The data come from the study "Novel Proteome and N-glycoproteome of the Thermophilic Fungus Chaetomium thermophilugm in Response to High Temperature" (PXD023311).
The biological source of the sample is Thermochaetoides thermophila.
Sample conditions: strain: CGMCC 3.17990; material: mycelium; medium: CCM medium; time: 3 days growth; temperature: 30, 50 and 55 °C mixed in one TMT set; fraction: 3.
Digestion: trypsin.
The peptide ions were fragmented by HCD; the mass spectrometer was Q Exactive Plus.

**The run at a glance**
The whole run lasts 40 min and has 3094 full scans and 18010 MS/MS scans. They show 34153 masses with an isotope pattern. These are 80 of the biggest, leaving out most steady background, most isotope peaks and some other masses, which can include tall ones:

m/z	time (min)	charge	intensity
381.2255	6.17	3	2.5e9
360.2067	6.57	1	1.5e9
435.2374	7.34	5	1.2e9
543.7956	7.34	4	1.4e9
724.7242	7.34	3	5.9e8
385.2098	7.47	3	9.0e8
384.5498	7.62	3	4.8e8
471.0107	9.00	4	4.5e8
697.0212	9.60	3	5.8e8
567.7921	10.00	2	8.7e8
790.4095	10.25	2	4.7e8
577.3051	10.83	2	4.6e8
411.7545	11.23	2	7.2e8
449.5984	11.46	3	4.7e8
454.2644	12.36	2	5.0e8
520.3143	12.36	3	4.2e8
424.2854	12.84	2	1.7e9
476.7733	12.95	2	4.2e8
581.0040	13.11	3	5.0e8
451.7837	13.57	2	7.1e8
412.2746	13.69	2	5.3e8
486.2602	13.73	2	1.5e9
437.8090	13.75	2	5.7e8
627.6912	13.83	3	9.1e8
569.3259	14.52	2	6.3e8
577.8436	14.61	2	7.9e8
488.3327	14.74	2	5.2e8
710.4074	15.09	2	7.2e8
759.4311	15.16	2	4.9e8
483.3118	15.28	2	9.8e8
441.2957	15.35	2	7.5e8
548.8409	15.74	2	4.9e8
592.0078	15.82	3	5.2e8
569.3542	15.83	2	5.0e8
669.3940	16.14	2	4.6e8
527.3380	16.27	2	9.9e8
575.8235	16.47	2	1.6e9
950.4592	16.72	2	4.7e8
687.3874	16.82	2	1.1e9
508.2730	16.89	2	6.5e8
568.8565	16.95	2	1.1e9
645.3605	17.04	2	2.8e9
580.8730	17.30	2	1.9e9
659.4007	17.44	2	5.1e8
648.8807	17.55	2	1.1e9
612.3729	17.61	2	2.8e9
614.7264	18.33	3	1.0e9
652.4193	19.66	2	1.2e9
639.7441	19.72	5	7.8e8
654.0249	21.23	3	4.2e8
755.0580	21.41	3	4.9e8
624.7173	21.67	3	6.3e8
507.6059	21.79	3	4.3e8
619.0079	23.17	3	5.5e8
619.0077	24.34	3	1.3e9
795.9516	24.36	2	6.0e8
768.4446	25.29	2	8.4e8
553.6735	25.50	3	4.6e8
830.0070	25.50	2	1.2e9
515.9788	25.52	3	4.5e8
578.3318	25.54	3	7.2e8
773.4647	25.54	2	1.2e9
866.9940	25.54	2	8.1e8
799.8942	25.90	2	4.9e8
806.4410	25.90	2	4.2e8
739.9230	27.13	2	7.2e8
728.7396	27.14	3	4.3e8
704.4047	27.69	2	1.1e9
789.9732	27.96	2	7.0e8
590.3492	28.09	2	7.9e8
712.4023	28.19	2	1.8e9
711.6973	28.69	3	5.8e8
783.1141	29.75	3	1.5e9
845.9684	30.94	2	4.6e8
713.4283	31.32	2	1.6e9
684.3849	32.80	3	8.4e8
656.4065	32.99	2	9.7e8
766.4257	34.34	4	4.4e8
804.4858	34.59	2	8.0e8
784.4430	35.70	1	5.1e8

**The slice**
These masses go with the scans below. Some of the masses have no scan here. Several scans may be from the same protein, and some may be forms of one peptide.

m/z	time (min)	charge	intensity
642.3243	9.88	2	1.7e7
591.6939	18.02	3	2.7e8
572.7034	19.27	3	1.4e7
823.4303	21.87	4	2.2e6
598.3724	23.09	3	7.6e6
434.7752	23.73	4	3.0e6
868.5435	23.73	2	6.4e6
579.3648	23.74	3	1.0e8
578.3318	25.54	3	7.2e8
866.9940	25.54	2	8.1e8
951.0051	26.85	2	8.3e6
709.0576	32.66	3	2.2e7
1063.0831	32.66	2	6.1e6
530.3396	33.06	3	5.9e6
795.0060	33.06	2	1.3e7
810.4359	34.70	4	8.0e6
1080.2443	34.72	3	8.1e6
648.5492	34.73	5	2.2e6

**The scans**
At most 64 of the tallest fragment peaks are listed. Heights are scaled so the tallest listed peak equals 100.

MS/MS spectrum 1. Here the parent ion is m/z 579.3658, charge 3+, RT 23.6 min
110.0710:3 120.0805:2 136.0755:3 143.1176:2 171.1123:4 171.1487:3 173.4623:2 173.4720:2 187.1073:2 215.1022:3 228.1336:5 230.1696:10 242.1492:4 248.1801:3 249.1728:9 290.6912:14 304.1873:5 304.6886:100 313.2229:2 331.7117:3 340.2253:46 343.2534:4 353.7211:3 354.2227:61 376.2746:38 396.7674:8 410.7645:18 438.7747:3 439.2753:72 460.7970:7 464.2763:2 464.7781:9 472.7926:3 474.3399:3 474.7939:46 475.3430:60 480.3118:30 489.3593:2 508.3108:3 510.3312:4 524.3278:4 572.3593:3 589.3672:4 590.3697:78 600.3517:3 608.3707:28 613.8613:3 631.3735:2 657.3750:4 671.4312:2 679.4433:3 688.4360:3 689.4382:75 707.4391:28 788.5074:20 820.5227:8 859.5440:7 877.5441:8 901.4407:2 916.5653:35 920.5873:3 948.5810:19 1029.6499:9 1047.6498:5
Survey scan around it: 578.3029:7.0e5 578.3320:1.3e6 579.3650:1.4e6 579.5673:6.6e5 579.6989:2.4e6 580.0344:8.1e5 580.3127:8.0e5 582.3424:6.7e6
Proposed peptides: {"(+229.16)-IHQVIGAVVDVK(+229.16)": "high"}
Peaks accounted for: 110.0710 [imm. H], 143.1176 [internal IG-CO], 171.1123 [internal IG], 187.1073 [internal VD-CO], 215.1022 [internal VD], 228.1336 [internal QV], 230.1696 [intact tag], 242.1492 [internal IGA], 304.6886 [b3++], 343.2534 [b1], 354.2227 [b4++], 376.2746 [y1], 410.7645 [b5++], 439.2753 [b6++], 474.7939 [b7++], 475.3430 [y2], 480.3118 [b2], 524.3278 [b8++], 572.3593 [y3-H2O], 590.3697 [y3], 608.3707 [b3], 631.3735 [b10++], 671.4312 [y4-H2O], 679.4433 [a4], 689.4382 [y4], 707.4391 [b4], 788.5074 [y5], 820.5227 [b5], 859.5440 [y6], 877.5441 [b6], 916.5653 [y7], 920.5873 [a7], 948.5810 [b7], 1029.6499 [y8], 1047.6498 [b8]

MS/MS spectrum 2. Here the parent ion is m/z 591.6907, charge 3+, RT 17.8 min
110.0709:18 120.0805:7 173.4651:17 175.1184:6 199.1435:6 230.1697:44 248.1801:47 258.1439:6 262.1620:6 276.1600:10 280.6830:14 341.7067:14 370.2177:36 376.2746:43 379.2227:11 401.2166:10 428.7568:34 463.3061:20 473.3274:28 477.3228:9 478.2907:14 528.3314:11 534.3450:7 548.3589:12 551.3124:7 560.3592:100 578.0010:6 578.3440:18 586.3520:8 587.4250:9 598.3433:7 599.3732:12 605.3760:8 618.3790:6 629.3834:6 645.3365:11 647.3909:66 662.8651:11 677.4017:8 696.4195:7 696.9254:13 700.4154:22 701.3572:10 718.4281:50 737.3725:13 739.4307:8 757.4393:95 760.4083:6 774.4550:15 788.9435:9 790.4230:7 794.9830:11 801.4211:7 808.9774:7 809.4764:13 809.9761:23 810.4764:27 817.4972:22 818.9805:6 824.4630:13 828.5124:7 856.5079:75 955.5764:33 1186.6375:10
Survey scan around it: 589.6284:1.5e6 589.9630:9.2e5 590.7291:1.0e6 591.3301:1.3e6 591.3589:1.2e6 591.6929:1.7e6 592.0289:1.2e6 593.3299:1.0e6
Proposed peptides: no reliable match
A peptide near this m/z would explain some peaks: (+229.16)-VAGAATGVVVASPSK(+229.16), charge 3, m/z 591.36; its peaks: 376.2746 [y1], 463.3061 [y2], 528.3314 [b4], 560.3592 [y3], 599.3732 [b5], 647.3909 [y4], 700.4154 [b6], 718.4281 [y5], 757.4393 [b7], 817.4972 [y6], 856.5079 [b8], 955.5764 [b9]

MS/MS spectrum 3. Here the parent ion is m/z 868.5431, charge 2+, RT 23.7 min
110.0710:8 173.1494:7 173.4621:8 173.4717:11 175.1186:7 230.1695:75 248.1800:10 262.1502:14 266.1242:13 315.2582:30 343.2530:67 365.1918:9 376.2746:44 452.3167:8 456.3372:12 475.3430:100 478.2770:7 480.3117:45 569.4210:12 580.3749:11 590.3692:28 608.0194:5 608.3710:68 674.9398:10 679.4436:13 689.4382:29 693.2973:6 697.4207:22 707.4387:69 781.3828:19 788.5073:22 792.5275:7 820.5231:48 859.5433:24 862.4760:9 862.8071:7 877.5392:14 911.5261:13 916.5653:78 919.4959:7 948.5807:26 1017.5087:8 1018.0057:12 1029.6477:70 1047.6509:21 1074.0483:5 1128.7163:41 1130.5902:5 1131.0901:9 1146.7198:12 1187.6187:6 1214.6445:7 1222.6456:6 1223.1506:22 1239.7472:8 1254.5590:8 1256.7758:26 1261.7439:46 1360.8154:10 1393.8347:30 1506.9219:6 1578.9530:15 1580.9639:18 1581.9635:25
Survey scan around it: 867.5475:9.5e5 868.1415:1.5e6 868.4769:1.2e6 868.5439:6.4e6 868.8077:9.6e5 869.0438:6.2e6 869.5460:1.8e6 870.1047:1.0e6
The same neutral mass as scan 1, at another charge and at about the same time. Shared peaks include scan 1's y1, y2, y3, y4, y5, y6, y7 and y8.
Proposed peptides: {"(+229.16)-IHQVIGAVVDVK(+229.16)": "high"}
Peaks accounted for: 110.0710 [imm. H], 230.1695 [intact tag], 266.1242 [internal HQ], 315.2582 [a1], 343.2530 [b1], 365.1918 [internal HQV], 376.2746 [y1], 452.3167 [a2], 475.3430 [y2], 478.2770 [internal HQVI], 480.3117 [b2], 580.3749 [a3], 590.3692 [y3], 608.3710 [b3], 679.4436 [a4], 689.4382 [y4], 697.4207 [y11++], 707.4387 [b4], 788.5073 [y5], 792.5275 [a5], 820.5231 [b5], 859.5433 [y6], 877.5392 [b6], 916.5653 [y7], 948.5807 [b7], 1029.6477 [y8], 1047.6509 [b8], 1128.7163 [y9], 1146.7198 [b9], 1239.7472 [y10-NH3], 1256.7758 [y10], 1261.7439 [b10], 1360.8154 [b11], 1393.8347 [y11]

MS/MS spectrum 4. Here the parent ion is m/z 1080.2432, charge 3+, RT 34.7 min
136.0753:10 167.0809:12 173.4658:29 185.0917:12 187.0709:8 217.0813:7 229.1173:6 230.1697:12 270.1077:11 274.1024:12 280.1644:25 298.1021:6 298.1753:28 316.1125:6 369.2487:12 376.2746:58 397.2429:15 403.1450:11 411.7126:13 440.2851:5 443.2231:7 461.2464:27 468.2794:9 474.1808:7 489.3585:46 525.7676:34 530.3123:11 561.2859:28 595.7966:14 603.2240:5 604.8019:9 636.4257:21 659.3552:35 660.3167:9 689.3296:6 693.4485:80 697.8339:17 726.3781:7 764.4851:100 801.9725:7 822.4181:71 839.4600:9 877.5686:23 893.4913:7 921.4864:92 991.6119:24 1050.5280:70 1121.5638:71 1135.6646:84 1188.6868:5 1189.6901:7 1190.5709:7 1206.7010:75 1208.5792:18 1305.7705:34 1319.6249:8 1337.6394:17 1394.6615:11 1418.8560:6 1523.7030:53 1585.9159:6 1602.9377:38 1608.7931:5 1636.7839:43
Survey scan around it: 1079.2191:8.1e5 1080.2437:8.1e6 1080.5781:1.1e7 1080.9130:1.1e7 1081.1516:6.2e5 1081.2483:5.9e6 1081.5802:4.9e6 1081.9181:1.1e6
Proposed peptides: {"(+229.16)-TAQEYVEASEGELPSLVAGSNIAGFLK(+229.16)": "high"}
Peaks accounted for: 136.0753 [imm. Y], 167.0809 [internal PS-H2O], 185.0917 [internal PS], 187.0709 [internal EG], 217.0813 [internal SE], 229.1173 [internal VE], 230.1697 [intact tag], 274.1024 [internal SEG], 280.1644 [internal LPS-H2O], 298.1021 [internal EGE-H2O], 298.1753 [internal LPS], 316.1125 [internal EGE], 376.2746 [y1], 397.2429 [internal PSLV], 403.1450 [internal SEGE], 468.2794 [internal PSLVA], 489.3585 [y2], 530.3123 [b3], 636.4257 [y3], 659.3552 [b4], 693.4485 [y4], 764.4851 [y5], 801.9725 [y14++], 822.4181 [b5], 877.5686 [y6], 893.4913 [a6], 921.4864 [b6], 991.6119 [y7], 1050.5280 [b7], 1121.5638 [b8], 1135.6646 [y9], 1188.6868 [y10-H2O], 1189.6901 [y10-H2O isotope], 1206.7010 [y10], 1305.7705 [y11], 1319.6249 [b10-H2O], 1337.6394 [b10], 1394.6615 [b11], 1418.8560 [y12], 1523.7030 [b12], 1585.9159 [y14-NH3], 1602.9377 [y14], 1608.7931 [a13], 1636.7839 [b13]

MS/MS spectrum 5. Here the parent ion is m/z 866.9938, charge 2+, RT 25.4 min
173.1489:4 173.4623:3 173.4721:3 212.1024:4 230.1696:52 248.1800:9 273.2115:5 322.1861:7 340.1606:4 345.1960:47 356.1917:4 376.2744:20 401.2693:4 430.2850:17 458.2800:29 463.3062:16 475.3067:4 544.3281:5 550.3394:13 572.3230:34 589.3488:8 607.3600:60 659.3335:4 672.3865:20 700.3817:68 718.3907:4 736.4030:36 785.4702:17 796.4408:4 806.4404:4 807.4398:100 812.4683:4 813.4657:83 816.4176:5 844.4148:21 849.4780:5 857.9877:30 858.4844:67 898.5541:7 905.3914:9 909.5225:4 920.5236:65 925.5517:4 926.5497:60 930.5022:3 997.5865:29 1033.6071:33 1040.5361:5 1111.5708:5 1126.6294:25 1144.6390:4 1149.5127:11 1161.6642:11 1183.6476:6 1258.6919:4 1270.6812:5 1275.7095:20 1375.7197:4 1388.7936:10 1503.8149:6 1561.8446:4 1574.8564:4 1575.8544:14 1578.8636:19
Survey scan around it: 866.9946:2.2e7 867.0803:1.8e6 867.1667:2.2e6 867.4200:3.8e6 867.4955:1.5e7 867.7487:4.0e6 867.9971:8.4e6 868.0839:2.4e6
Proposed peptides: {"(+229.16)-DINQLIAEGSSK(+229.16)": "high"}
Peaks accounted for: 230.1696 [intact tag], 345.1960 [b1], 356.1917 [internal INQ], 376.2744 [y1], 430.2850 [a2], 458.2800 [b2], 463.3062 [y2], 544.3281 [a3], 550.3394 [y3], 572.3230 [b3], 589.3488 [y4-H2O], 607.3600 [y4], 672.3865 [a4], 700.3817 [b4], 718.3907 [y5-H2O], 736.4030 [y5], 785.4702 [a5], 796.4408 [b5-NH3], 807.4398 [y6], 813.4657 [b5], 857.9877 [p-H2O++], 858.4844 [p-NH3++], 898.5541 [a6], 909.5225 [b6-NH3], 920.5236 [y7], 926.5497 [b6], 997.5865 [b7], 1033.6071 [y8], 1126.6294 [b8], 1144.6390 [y9-NH3], 1161.6642 [y9], 1183.6476 [b9], 1258.6919 [y10-NH3], 1270.6812 [b10], 1275.7095 [y10], 1388.7936 [y11]
Probable co-eluting peptide: (+229.16)-NWEGQPVAPNQPFPC(+57.02)NPDFR, charge 3, m/z 867.08; its peaks: 322.1861 [y2], 659.3335 [b3], 844.4148 [b5], 905.3914 [y7], 1040.5361 [b7], 1111.5708 [b8], 1149.5127 [y9]

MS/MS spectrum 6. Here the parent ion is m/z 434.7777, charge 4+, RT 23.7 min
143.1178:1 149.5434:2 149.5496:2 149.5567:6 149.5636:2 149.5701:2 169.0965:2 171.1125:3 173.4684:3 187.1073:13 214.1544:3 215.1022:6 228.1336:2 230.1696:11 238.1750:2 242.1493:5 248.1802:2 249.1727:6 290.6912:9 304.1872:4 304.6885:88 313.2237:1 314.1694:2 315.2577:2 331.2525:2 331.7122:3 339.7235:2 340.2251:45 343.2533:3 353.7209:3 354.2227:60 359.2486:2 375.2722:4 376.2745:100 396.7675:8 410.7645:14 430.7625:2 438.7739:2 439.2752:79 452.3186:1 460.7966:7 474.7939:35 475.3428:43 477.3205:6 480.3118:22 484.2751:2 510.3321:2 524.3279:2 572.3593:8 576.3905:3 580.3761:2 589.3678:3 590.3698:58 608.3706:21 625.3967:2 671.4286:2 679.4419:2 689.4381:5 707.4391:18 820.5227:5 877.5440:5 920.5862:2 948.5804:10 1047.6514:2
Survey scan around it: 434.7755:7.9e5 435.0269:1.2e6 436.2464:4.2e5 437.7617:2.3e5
Same neutral mass as scan 1, in a different charge state and at about the same time. The peaks in common include scan 1's b7, b7++, b8, b8++, y1, y2, y3 and y4.
Proposed peptides: {"(+229.16)-IHQVIGAVVDVK(+229.16)": "fairly high"}
Peaks accounted for: 143.1178 [internal IG-CO], 171.1125 [internal IG], 187.1073 [internal VD-CO], 215.1022 [internal VD], 228.1336 [internal QV], 230.1696 [intact tag], 238.1750 [y2++], 242.1493 [internal IGA], 304.6885 [b3++], 314.1694 [internal VVD], 315.2577 [a1], 343.2533 [b1], 354.2227 [b4++], 359.2486 [y1-NH3], 376.2745 [y1], 410.7645 [b5++], 430.7625 [b6-NH3++], 439.2752 [b6++], 452.3186 [a2], 474.7939 [b7++], 475.3428 [y2], 480.3118 [b2], 524.3279 [b8++], 572.3593 [y3-H2O], 580.3761 [a3], 590.3698 [y3], 608.3706 [b3], 671.4286 [y4-H2O], 679.4419 [a4], 689.4381 [y4], 707.4391 [b4], 820.5227 [b5], 877.5440 [b6], 920.5862 [a7], 948.5804 [b7], 1047.6514 [b8]

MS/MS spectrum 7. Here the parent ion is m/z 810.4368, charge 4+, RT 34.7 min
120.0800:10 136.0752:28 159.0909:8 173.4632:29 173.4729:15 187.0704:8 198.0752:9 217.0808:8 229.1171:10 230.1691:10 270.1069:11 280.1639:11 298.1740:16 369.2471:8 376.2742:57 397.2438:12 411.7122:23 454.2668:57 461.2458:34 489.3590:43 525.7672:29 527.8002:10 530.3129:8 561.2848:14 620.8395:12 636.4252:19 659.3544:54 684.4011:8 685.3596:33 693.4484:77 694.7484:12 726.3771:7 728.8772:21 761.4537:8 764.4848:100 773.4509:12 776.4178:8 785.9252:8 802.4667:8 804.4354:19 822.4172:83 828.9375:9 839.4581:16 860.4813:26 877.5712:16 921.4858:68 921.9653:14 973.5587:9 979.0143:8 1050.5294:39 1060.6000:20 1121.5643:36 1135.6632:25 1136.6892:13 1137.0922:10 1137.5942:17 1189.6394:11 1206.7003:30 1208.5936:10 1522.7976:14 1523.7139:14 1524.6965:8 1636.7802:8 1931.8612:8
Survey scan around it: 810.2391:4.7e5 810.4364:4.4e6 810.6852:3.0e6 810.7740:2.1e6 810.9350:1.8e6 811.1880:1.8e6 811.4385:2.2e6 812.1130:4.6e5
Same neutral mass as scan 4, at another charge and at about the same time. Recurring here: that scan's y1, y2, y3, y4, y5, y6, y9 and y10.
Proposed peptides: {"(+229.16)-TAQEYVEASEGELPSLVAGSNIAGFLK(+229.16)": "high"}
Peaks accounted for: 120.0800 [imm. F], 136.0752 [imm. Y], 187.0704 [internal EG], 217.0808 [internal SE], 229.1171 [internal VE], 230.1691 [intact tag], 280.1639 [internal LPS-H2O], 298.1740 [internal LPS], 376.2742 [y1], 397.2438 [internal PSLV], 489.3590 [y2], 530.3129 [b3], 636.4252 [y3], 659.3544 [b4], 693.4484 [y4], 764.4848 [y5], 822.4172 [b5], 877.5712 [y6], 921.4858 [b6], 1050.5294 [b7], 1121.5643 [b8], 1135.6632 [y9], 1206.7003 [y10], 1208.5936 [b9], 1523.7139 [b12], 1636.7802 [b13]

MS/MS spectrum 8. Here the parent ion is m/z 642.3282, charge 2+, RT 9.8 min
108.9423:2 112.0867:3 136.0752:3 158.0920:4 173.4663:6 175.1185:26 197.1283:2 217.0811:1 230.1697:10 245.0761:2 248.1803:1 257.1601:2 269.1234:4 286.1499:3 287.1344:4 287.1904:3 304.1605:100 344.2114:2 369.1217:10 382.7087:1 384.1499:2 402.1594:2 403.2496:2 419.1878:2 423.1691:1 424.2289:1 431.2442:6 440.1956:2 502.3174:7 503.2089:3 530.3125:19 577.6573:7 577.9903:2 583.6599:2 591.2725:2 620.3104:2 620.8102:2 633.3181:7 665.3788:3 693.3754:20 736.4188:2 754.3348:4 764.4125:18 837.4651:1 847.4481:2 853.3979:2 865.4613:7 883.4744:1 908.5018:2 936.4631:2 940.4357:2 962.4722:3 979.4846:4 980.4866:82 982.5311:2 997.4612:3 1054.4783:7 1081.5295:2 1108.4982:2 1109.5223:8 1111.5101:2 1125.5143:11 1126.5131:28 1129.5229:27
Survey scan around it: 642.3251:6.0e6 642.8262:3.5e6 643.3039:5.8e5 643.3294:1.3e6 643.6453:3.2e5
Proposed peptides: {"(+229.16)-GGSVYATDER": "fairly high"}
Peaks accounted for: 112.0867 [imm. R-NH3], 136.0752 [imm. Y], 158.0920 [y1-NH3], 175.1185 [y1], 217.0811 [internal TD], 230.1697 [intact tag], 245.0761 [internal DE], 286.1499 [y2-H2O], 287.1344 [y2-NH3], 287.1904 [b1], 304.1605 [y2], 344.2114 [b2], 402.1594 [y3-NH3], 403.2496 [a3], 419.1878 [y3], 431.2442 [b3], 502.3174 [a4], 503.2089 [y4-NH3], 530.3125 [b4], 591.2725 [y5], 633.3181 [p-H2O++], 665.3788 [a5], 693.3754 [b5], 736.4188 [a6], 754.3348 [y6], 764.4125 [b6], 837.4651 [a7], 847.4481 [b7-H2O], 853.3979 [y7], 865.4613 [b7], 940.4357 [y8], 962.4722 [b8-H2O], 980.4866 [b8], 997.4612 [y9], 1081.5295 [a9], 1109.5223 [b9]

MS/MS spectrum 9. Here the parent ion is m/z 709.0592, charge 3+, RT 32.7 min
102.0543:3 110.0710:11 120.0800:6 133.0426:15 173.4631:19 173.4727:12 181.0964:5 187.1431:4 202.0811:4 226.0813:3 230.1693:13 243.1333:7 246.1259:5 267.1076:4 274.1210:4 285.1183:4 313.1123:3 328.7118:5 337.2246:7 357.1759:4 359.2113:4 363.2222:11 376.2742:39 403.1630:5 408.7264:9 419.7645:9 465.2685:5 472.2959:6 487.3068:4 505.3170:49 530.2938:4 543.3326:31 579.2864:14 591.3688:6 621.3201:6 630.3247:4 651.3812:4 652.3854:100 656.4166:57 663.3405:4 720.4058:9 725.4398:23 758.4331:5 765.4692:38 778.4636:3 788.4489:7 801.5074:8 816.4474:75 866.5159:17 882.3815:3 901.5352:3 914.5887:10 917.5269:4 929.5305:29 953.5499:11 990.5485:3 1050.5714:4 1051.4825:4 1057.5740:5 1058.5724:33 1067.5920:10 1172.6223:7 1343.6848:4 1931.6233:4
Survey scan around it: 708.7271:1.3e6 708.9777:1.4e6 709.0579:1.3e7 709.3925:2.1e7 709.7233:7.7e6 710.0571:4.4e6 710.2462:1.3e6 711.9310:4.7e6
Proposed peptides: {"(+229.16)-ELALC(+57.02)LENSTLFEK(+229.16)": "high"}
Peaks accounted for: 102.0543 [imm. E], 120.0800 [imm. F], 133.0426 [imm. C(cam)], 202.0811 [internal NS], 230.1693 [intact tag], 243.1333 [internal LE], 246.1259 [internal LC(+57.02)-CO], 274.1210 [internal LC(+57.02)], 357.1759 [internal LEN], 359.2113 [b1], 376.2742 [y1], 403.1630 [internal C(+57.02)LE], 472.2959 [b2], 487.3068 [y2-H2O], 505.3170 [y2], 543.3326 [b3], 652.3854 [y3], 656.4166 [b4], 765.4692 [y4], 788.4489 [a5], 816.4474 [b5], 866.5159 [y5], 901.5352 [a6], 929.5305 [b6], 953.5499 [y6], 1050.5714 [y7-NH3], 1058.5724 [b7], 1067.5920 [y7], 1172.6223 [b8]

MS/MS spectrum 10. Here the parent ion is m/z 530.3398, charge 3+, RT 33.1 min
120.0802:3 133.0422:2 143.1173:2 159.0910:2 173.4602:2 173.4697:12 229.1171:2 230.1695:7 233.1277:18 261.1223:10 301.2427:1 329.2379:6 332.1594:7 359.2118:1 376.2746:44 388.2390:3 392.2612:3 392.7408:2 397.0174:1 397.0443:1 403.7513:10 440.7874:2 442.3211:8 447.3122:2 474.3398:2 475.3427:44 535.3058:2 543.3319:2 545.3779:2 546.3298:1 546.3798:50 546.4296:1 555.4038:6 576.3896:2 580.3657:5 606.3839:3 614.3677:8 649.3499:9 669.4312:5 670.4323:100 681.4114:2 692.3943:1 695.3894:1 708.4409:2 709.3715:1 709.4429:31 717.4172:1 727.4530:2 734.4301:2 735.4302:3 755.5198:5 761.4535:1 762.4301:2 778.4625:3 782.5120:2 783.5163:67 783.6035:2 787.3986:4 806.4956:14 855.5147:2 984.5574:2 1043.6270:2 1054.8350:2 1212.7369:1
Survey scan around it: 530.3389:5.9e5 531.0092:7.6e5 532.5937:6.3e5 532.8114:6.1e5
Proposed peptides: {"(+229.16)-VLLDLPYAVK(+229.16)": "high"}
Peaks accounted for: 229.1171 [internal LD], 230.1695 [intact tag], 233.1277 [internal PY-CO], 261.1223 [internal PY], 301.2427 [a1], 329.2379 [b1], 332.1594 [internal PYA], 376.2746 [y1], 403.7513 [y5++], 442.3211 [b2], 475.3427 [y2], 546.3798 [y3], 555.4038 [b3], 670.4323 [b4], 709.4429 [y4], 755.5198 [a5], 783.5163 [b5], 806.4956 [y5], 1043.6270 [b7]
Probable co-eluting peptide: (+229.16)-ASFNLVEWC(+57.02)PTGFK(+229.16), charge 4, m/z 529.28; its peaks: 388.2390 [b2], 535.3058 [b3], 580.3657 [y3], 649.3499 [b4], 681.4114 [y4], 762.4301 [b5], 778.4625 [y5]

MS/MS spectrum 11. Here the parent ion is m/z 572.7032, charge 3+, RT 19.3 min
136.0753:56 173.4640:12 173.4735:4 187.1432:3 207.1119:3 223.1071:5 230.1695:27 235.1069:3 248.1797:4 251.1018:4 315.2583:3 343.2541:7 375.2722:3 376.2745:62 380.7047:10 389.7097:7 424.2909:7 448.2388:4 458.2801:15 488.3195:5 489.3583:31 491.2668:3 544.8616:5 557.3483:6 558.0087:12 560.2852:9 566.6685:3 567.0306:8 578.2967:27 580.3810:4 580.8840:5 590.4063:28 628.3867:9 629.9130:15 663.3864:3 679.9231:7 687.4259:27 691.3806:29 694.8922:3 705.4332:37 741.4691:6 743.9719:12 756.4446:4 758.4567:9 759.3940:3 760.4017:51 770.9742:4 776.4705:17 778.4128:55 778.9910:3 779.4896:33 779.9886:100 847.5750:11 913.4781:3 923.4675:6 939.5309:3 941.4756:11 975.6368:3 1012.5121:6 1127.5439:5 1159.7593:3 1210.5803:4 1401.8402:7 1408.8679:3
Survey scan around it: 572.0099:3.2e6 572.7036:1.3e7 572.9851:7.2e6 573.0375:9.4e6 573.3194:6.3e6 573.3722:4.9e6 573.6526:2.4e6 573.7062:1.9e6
Proposed peptides: {"(+229.16)-LDVALQGGK(+229.16)K(+229.16)": "high"}
Peaks accounted for: 230.1695 [intact tag], 315.2583 [a1], 343.2541 [b1], 376.2745 [y1], 424.2909 [y4++], 458.2801 [b2], 488.3195 [y5++], 544.8616 [y6++], 557.3483 [b3], 567.0306 [p-NH3+++], 580.3810 [y7++], 580.8840 [y7++ isotope], 628.3867 [b4], 629.9130 [y8++], 687.4259 [y9++], 741.4691 [b5], 847.5750 [y4], 975.6368 [y5], 1159.7593 [y7]

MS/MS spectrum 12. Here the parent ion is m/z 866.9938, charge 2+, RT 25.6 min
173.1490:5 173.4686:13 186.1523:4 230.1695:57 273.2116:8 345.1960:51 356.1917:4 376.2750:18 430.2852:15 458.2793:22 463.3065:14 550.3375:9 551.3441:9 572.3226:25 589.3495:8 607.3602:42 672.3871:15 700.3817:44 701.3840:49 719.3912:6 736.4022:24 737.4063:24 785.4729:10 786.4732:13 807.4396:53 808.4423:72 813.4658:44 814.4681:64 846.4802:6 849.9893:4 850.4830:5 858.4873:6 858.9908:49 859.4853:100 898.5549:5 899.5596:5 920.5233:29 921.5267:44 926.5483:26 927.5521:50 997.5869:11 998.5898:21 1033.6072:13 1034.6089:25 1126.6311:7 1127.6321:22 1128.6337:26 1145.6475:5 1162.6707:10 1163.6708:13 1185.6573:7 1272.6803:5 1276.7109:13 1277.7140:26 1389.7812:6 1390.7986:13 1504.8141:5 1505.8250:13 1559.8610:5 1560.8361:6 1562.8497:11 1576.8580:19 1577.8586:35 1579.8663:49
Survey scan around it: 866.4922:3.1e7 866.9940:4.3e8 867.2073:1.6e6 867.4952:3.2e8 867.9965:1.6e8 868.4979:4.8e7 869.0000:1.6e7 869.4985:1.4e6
Same precursor as scan 5 and at about the same time. Recurring here: scan 5's y1, y2, y3, y4, y5, y6, y7 and y8.
Proposed peptides: {"(+229.16)-DINQLIAEGSSK(+229.16)": "high"}
Peaks accounted for: 230.1695 [intact tag], 345.1960 [b1], 356.1917 [internal INQ], 376.2750 [y1], 430.2852 [a2], 458.2793 [b2], 463.3065 [y2], 550.3375 [y3], 572.3226 [b3], 589.3495 [y4-H2O], 607.3602 [y4], 672.3871 [a4], 700.3817 [b4], 736.4022 [y5], 785.4729 [a5], 807.4396 [y6], 813.4658 [b5], 858.4873 [p-NH3++], 898.5549 [a6], 899.5596 [a6 isotope], 920.5233 [y7], 926.5483 [b6], 997.5869 [b7], 1033.6072 [y8], 1126.6311 [b8]

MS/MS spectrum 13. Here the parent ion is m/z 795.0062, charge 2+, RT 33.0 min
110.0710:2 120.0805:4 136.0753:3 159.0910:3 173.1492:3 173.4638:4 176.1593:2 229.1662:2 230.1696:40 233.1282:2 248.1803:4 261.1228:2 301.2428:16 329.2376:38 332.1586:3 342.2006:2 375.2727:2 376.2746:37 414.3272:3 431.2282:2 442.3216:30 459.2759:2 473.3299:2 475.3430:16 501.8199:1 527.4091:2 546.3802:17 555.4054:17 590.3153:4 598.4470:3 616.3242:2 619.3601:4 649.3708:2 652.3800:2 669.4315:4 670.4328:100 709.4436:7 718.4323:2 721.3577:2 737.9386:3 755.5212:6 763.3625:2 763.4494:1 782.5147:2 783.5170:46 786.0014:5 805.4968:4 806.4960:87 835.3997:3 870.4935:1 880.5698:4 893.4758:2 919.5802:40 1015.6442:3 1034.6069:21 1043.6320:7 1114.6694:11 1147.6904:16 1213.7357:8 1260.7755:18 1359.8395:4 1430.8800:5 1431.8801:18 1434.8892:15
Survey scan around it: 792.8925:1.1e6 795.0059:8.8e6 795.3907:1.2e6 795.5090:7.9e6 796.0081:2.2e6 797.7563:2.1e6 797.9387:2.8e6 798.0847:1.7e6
The same neutral mass as scan 10, at another charge and at about the same time. The peaks in common include that scan's b4, b5, b7, y1, y2, y3, y4 and y5.
Proposed peptides: {"(+229.16)-VLLDLPYAVK(+229.16)": "high"}
Peaks accounted for: 136.0753 [imm. Y], 230.1696 [intact tag], 233.1282 [internal PY-CO], 261.1228 [internal PY], 301.2428 [a1], 329.2376 [b1], 332.1586 [internal PYA], 342.2006 [internal LLD], 376.2746 [y1], 414.3272 [a2], 431.2282 [internal PYAV], 442.3216 [b2], 475.3430 [y2], 527.4091 [a3], 546.3802 [y3], 555.4054 [b3], 670.4328 [b4], 709.4436 [y4], 755.5212 [a5], 783.5170 [b5], 786.0014 [p-H2O++], 806.4960 [y5], 880.5698 [b6], 919.5802 [y6], 1015.6442 [a7], 1034.6069 [y7], 1043.6320 [b7], 1114.6694 [b8], 1147.6904 [y8], 1213.7357 [b9], 1260.7755 [y9]

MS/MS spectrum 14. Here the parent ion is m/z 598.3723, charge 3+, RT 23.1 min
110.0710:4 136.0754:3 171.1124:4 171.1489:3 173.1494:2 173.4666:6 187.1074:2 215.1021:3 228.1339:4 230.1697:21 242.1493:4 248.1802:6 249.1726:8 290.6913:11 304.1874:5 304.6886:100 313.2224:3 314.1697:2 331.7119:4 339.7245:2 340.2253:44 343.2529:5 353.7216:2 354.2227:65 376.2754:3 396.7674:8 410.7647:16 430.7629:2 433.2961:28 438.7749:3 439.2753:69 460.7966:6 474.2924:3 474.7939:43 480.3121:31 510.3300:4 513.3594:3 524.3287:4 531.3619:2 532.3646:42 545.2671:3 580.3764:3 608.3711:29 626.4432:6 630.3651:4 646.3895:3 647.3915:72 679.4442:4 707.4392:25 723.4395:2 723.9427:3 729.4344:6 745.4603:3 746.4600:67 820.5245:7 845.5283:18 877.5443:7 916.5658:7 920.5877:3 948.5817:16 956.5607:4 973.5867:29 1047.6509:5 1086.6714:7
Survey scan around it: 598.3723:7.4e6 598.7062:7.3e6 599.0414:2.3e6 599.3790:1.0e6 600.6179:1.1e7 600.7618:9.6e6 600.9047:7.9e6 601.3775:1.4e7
Proposed peptides: unknown

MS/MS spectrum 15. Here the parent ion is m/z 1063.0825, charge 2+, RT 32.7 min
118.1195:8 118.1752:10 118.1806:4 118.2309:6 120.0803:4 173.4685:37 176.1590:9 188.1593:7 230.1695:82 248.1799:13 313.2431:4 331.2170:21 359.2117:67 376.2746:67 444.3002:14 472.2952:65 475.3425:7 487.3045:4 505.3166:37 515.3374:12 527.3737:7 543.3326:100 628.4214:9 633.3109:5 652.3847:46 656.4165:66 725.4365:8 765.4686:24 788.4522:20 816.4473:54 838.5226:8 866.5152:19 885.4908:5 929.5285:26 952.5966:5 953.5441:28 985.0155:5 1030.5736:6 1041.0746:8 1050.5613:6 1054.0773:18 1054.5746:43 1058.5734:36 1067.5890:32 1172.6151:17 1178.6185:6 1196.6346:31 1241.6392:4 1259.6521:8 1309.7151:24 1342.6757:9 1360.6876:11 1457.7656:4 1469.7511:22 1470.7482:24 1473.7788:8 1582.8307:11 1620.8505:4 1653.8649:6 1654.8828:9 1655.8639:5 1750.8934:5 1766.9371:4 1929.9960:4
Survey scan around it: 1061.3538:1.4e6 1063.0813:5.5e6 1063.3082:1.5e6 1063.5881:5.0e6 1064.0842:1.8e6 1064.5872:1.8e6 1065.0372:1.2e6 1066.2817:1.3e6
The same neutral mass as scan 9, in a different charge state and at about the same time. The peaks in common include that scan's b8, y1, y2, y3, y4, y5, y6 and y7.
Proposed peptides: {"(+229.16)-ELALC(+57.02)LENSTLFEK(+229.16)": "high"}
Peaks accounted for: 120.0803 [imm. F], 230.1695 [intact tag], 331.2170 [a1], 359.2117 [b1], 376.2746 [y1], 444.3002 [a2], 472.2952 [b2], 487.3045 [y2-H2O], 505.3166 [y2], 515.3374 [a3], 543.3326 [b3], 628.4214 [a4], 652.3847 [y3], 656.4165 [b4], 765.4686 [y4], 788.4522 [a5], 816.4473 [b5], 866.5152 [y5], 929.5285 [b6], 953.5441 [y6], 1030.5736 [a7], 1050.5613 [y7-NH3], 1054.0773 [p-H2O++], 1054.5746 [p-NH3++], 1058.5734 [b7], 1067.5890 [y7], 1172.6151 [b8], 1178.6185 [y8-H2O], 1196.6346 [y8], 1241.6392 [b9-H2O], 1259.6521 [b9], 1309.7151 [y9], 1342.6757 [b10-H2O], 1360.6876 [b10], 1469.7511 [y10], 1470.7482 [y10 isotope], 1473.7788 [b11], 1582.8307 [y11], 1620.8505 [b12], 1653.8649 [y12], 1766.9371 [y13]

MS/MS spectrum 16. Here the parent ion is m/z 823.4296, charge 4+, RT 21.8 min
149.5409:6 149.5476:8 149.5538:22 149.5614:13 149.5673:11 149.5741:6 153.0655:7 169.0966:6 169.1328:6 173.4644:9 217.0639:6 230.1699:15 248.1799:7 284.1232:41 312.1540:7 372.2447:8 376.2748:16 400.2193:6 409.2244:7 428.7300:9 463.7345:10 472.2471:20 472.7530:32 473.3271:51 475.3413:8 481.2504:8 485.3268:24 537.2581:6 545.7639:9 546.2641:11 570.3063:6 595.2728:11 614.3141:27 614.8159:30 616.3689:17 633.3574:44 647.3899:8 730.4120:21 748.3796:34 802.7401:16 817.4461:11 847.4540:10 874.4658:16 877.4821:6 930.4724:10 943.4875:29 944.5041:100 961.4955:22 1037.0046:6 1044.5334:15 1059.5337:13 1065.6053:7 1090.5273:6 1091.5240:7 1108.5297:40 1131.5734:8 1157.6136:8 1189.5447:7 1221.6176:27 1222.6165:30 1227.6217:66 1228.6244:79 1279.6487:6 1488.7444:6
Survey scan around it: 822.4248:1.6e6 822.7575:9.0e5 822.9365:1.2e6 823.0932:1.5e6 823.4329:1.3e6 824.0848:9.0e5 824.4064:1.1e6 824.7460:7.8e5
Proposed peptides: no peptide assigned

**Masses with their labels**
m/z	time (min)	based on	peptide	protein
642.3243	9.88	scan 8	(+229.16)-GGSVYATDER	N(6)-L-threonylcarbamoyladenine synthase (G0SGV8)
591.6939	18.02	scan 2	unlabelled	-
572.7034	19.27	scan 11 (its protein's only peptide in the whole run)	(+229.16)-LDVALQGGK(+229.16)K(+229.16)	Glutathione S-transferase-like protein (G0S391) (rests on one peptide)
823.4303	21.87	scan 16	unlabelled	-
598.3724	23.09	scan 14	unlabelled	-
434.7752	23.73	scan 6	(+229.16)-IHQVIGAVVDVK(+229.16)	ATP synthase subunit beta (G0RYC9)
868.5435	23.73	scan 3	(+229.16)-IHQVIGAVVDVK(+229.16)	ATP synthase subunit beta (G0RYC9)
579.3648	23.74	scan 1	(+229.16)-IHQVIGAVVDVK(+229.16)	ATP synthase subunit beta (G0RYC9)
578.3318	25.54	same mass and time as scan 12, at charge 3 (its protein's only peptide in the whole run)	(+229.16)-DINQLIAEGSSK(+229.16)	60S acidic ribosomal protein P2-like protein (G0S079) (rests on one peptide)
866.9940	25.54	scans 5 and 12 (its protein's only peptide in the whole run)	(+229.16)-DINQLIAEGSSK(+229.16)	60S acidic ribosomal protein P2-like protein (G0S079) (rests on one peptide)
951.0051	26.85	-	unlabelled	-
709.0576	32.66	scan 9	(+229.16)-ELALC(+57.02)LENSTLFEK(+229.16)	Glutamate dehydrogenase (G0S7F6)
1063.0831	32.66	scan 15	(+229.16)-ELALC(+57.02)LENSTLFEK(+229.16)	Glutamate dehydrogenase (G0S7F6)
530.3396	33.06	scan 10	(+229.16)-VLLDLPYAVK(+229.16)	N(6)-L-threonylcarbamoyladenine synthase (G0SGV8)
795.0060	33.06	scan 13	(+229.16)-VLLDLPYAVK(+229.16)	N(6)-L-threonylcarbamoyladenine synthase (G0SGV8)
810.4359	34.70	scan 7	(+229.16)-TAQEYVEASEGELPSLVAGSNIAGFLK(+229.16)	Glutamate dehydrogenase (G0S7F6)
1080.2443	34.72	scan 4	(+229.16)-TAQEYVEASEGELPSLVAGSNIAGFLK(+229.16)	Glutamate dehydrogenase (G0S7F6)
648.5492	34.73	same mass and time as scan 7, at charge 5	(+229.16)-TAQEYVEASEGELPSLVAGSNIAGFLK(+229.16)	Glutamate dehydrogenase (G0S7F6)

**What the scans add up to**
- Scans 4, 7, 9 and 15: 2 peptides of Glutamate dehydrogenase (CTHT_0027970, G0S7F6, Chaetomium thermophilum). These scans cover residues 16-29 and 413-439 of its 451 residues.
- Scans 8, 10 and 13: 2 peptides of N(6)-L-threonylcarbamoyladenine synthase (CTHT_0067740, G0SGV8, Chaetomium thermophilum). These scans cover residues 208-217 and 307-316 of its 361 residues.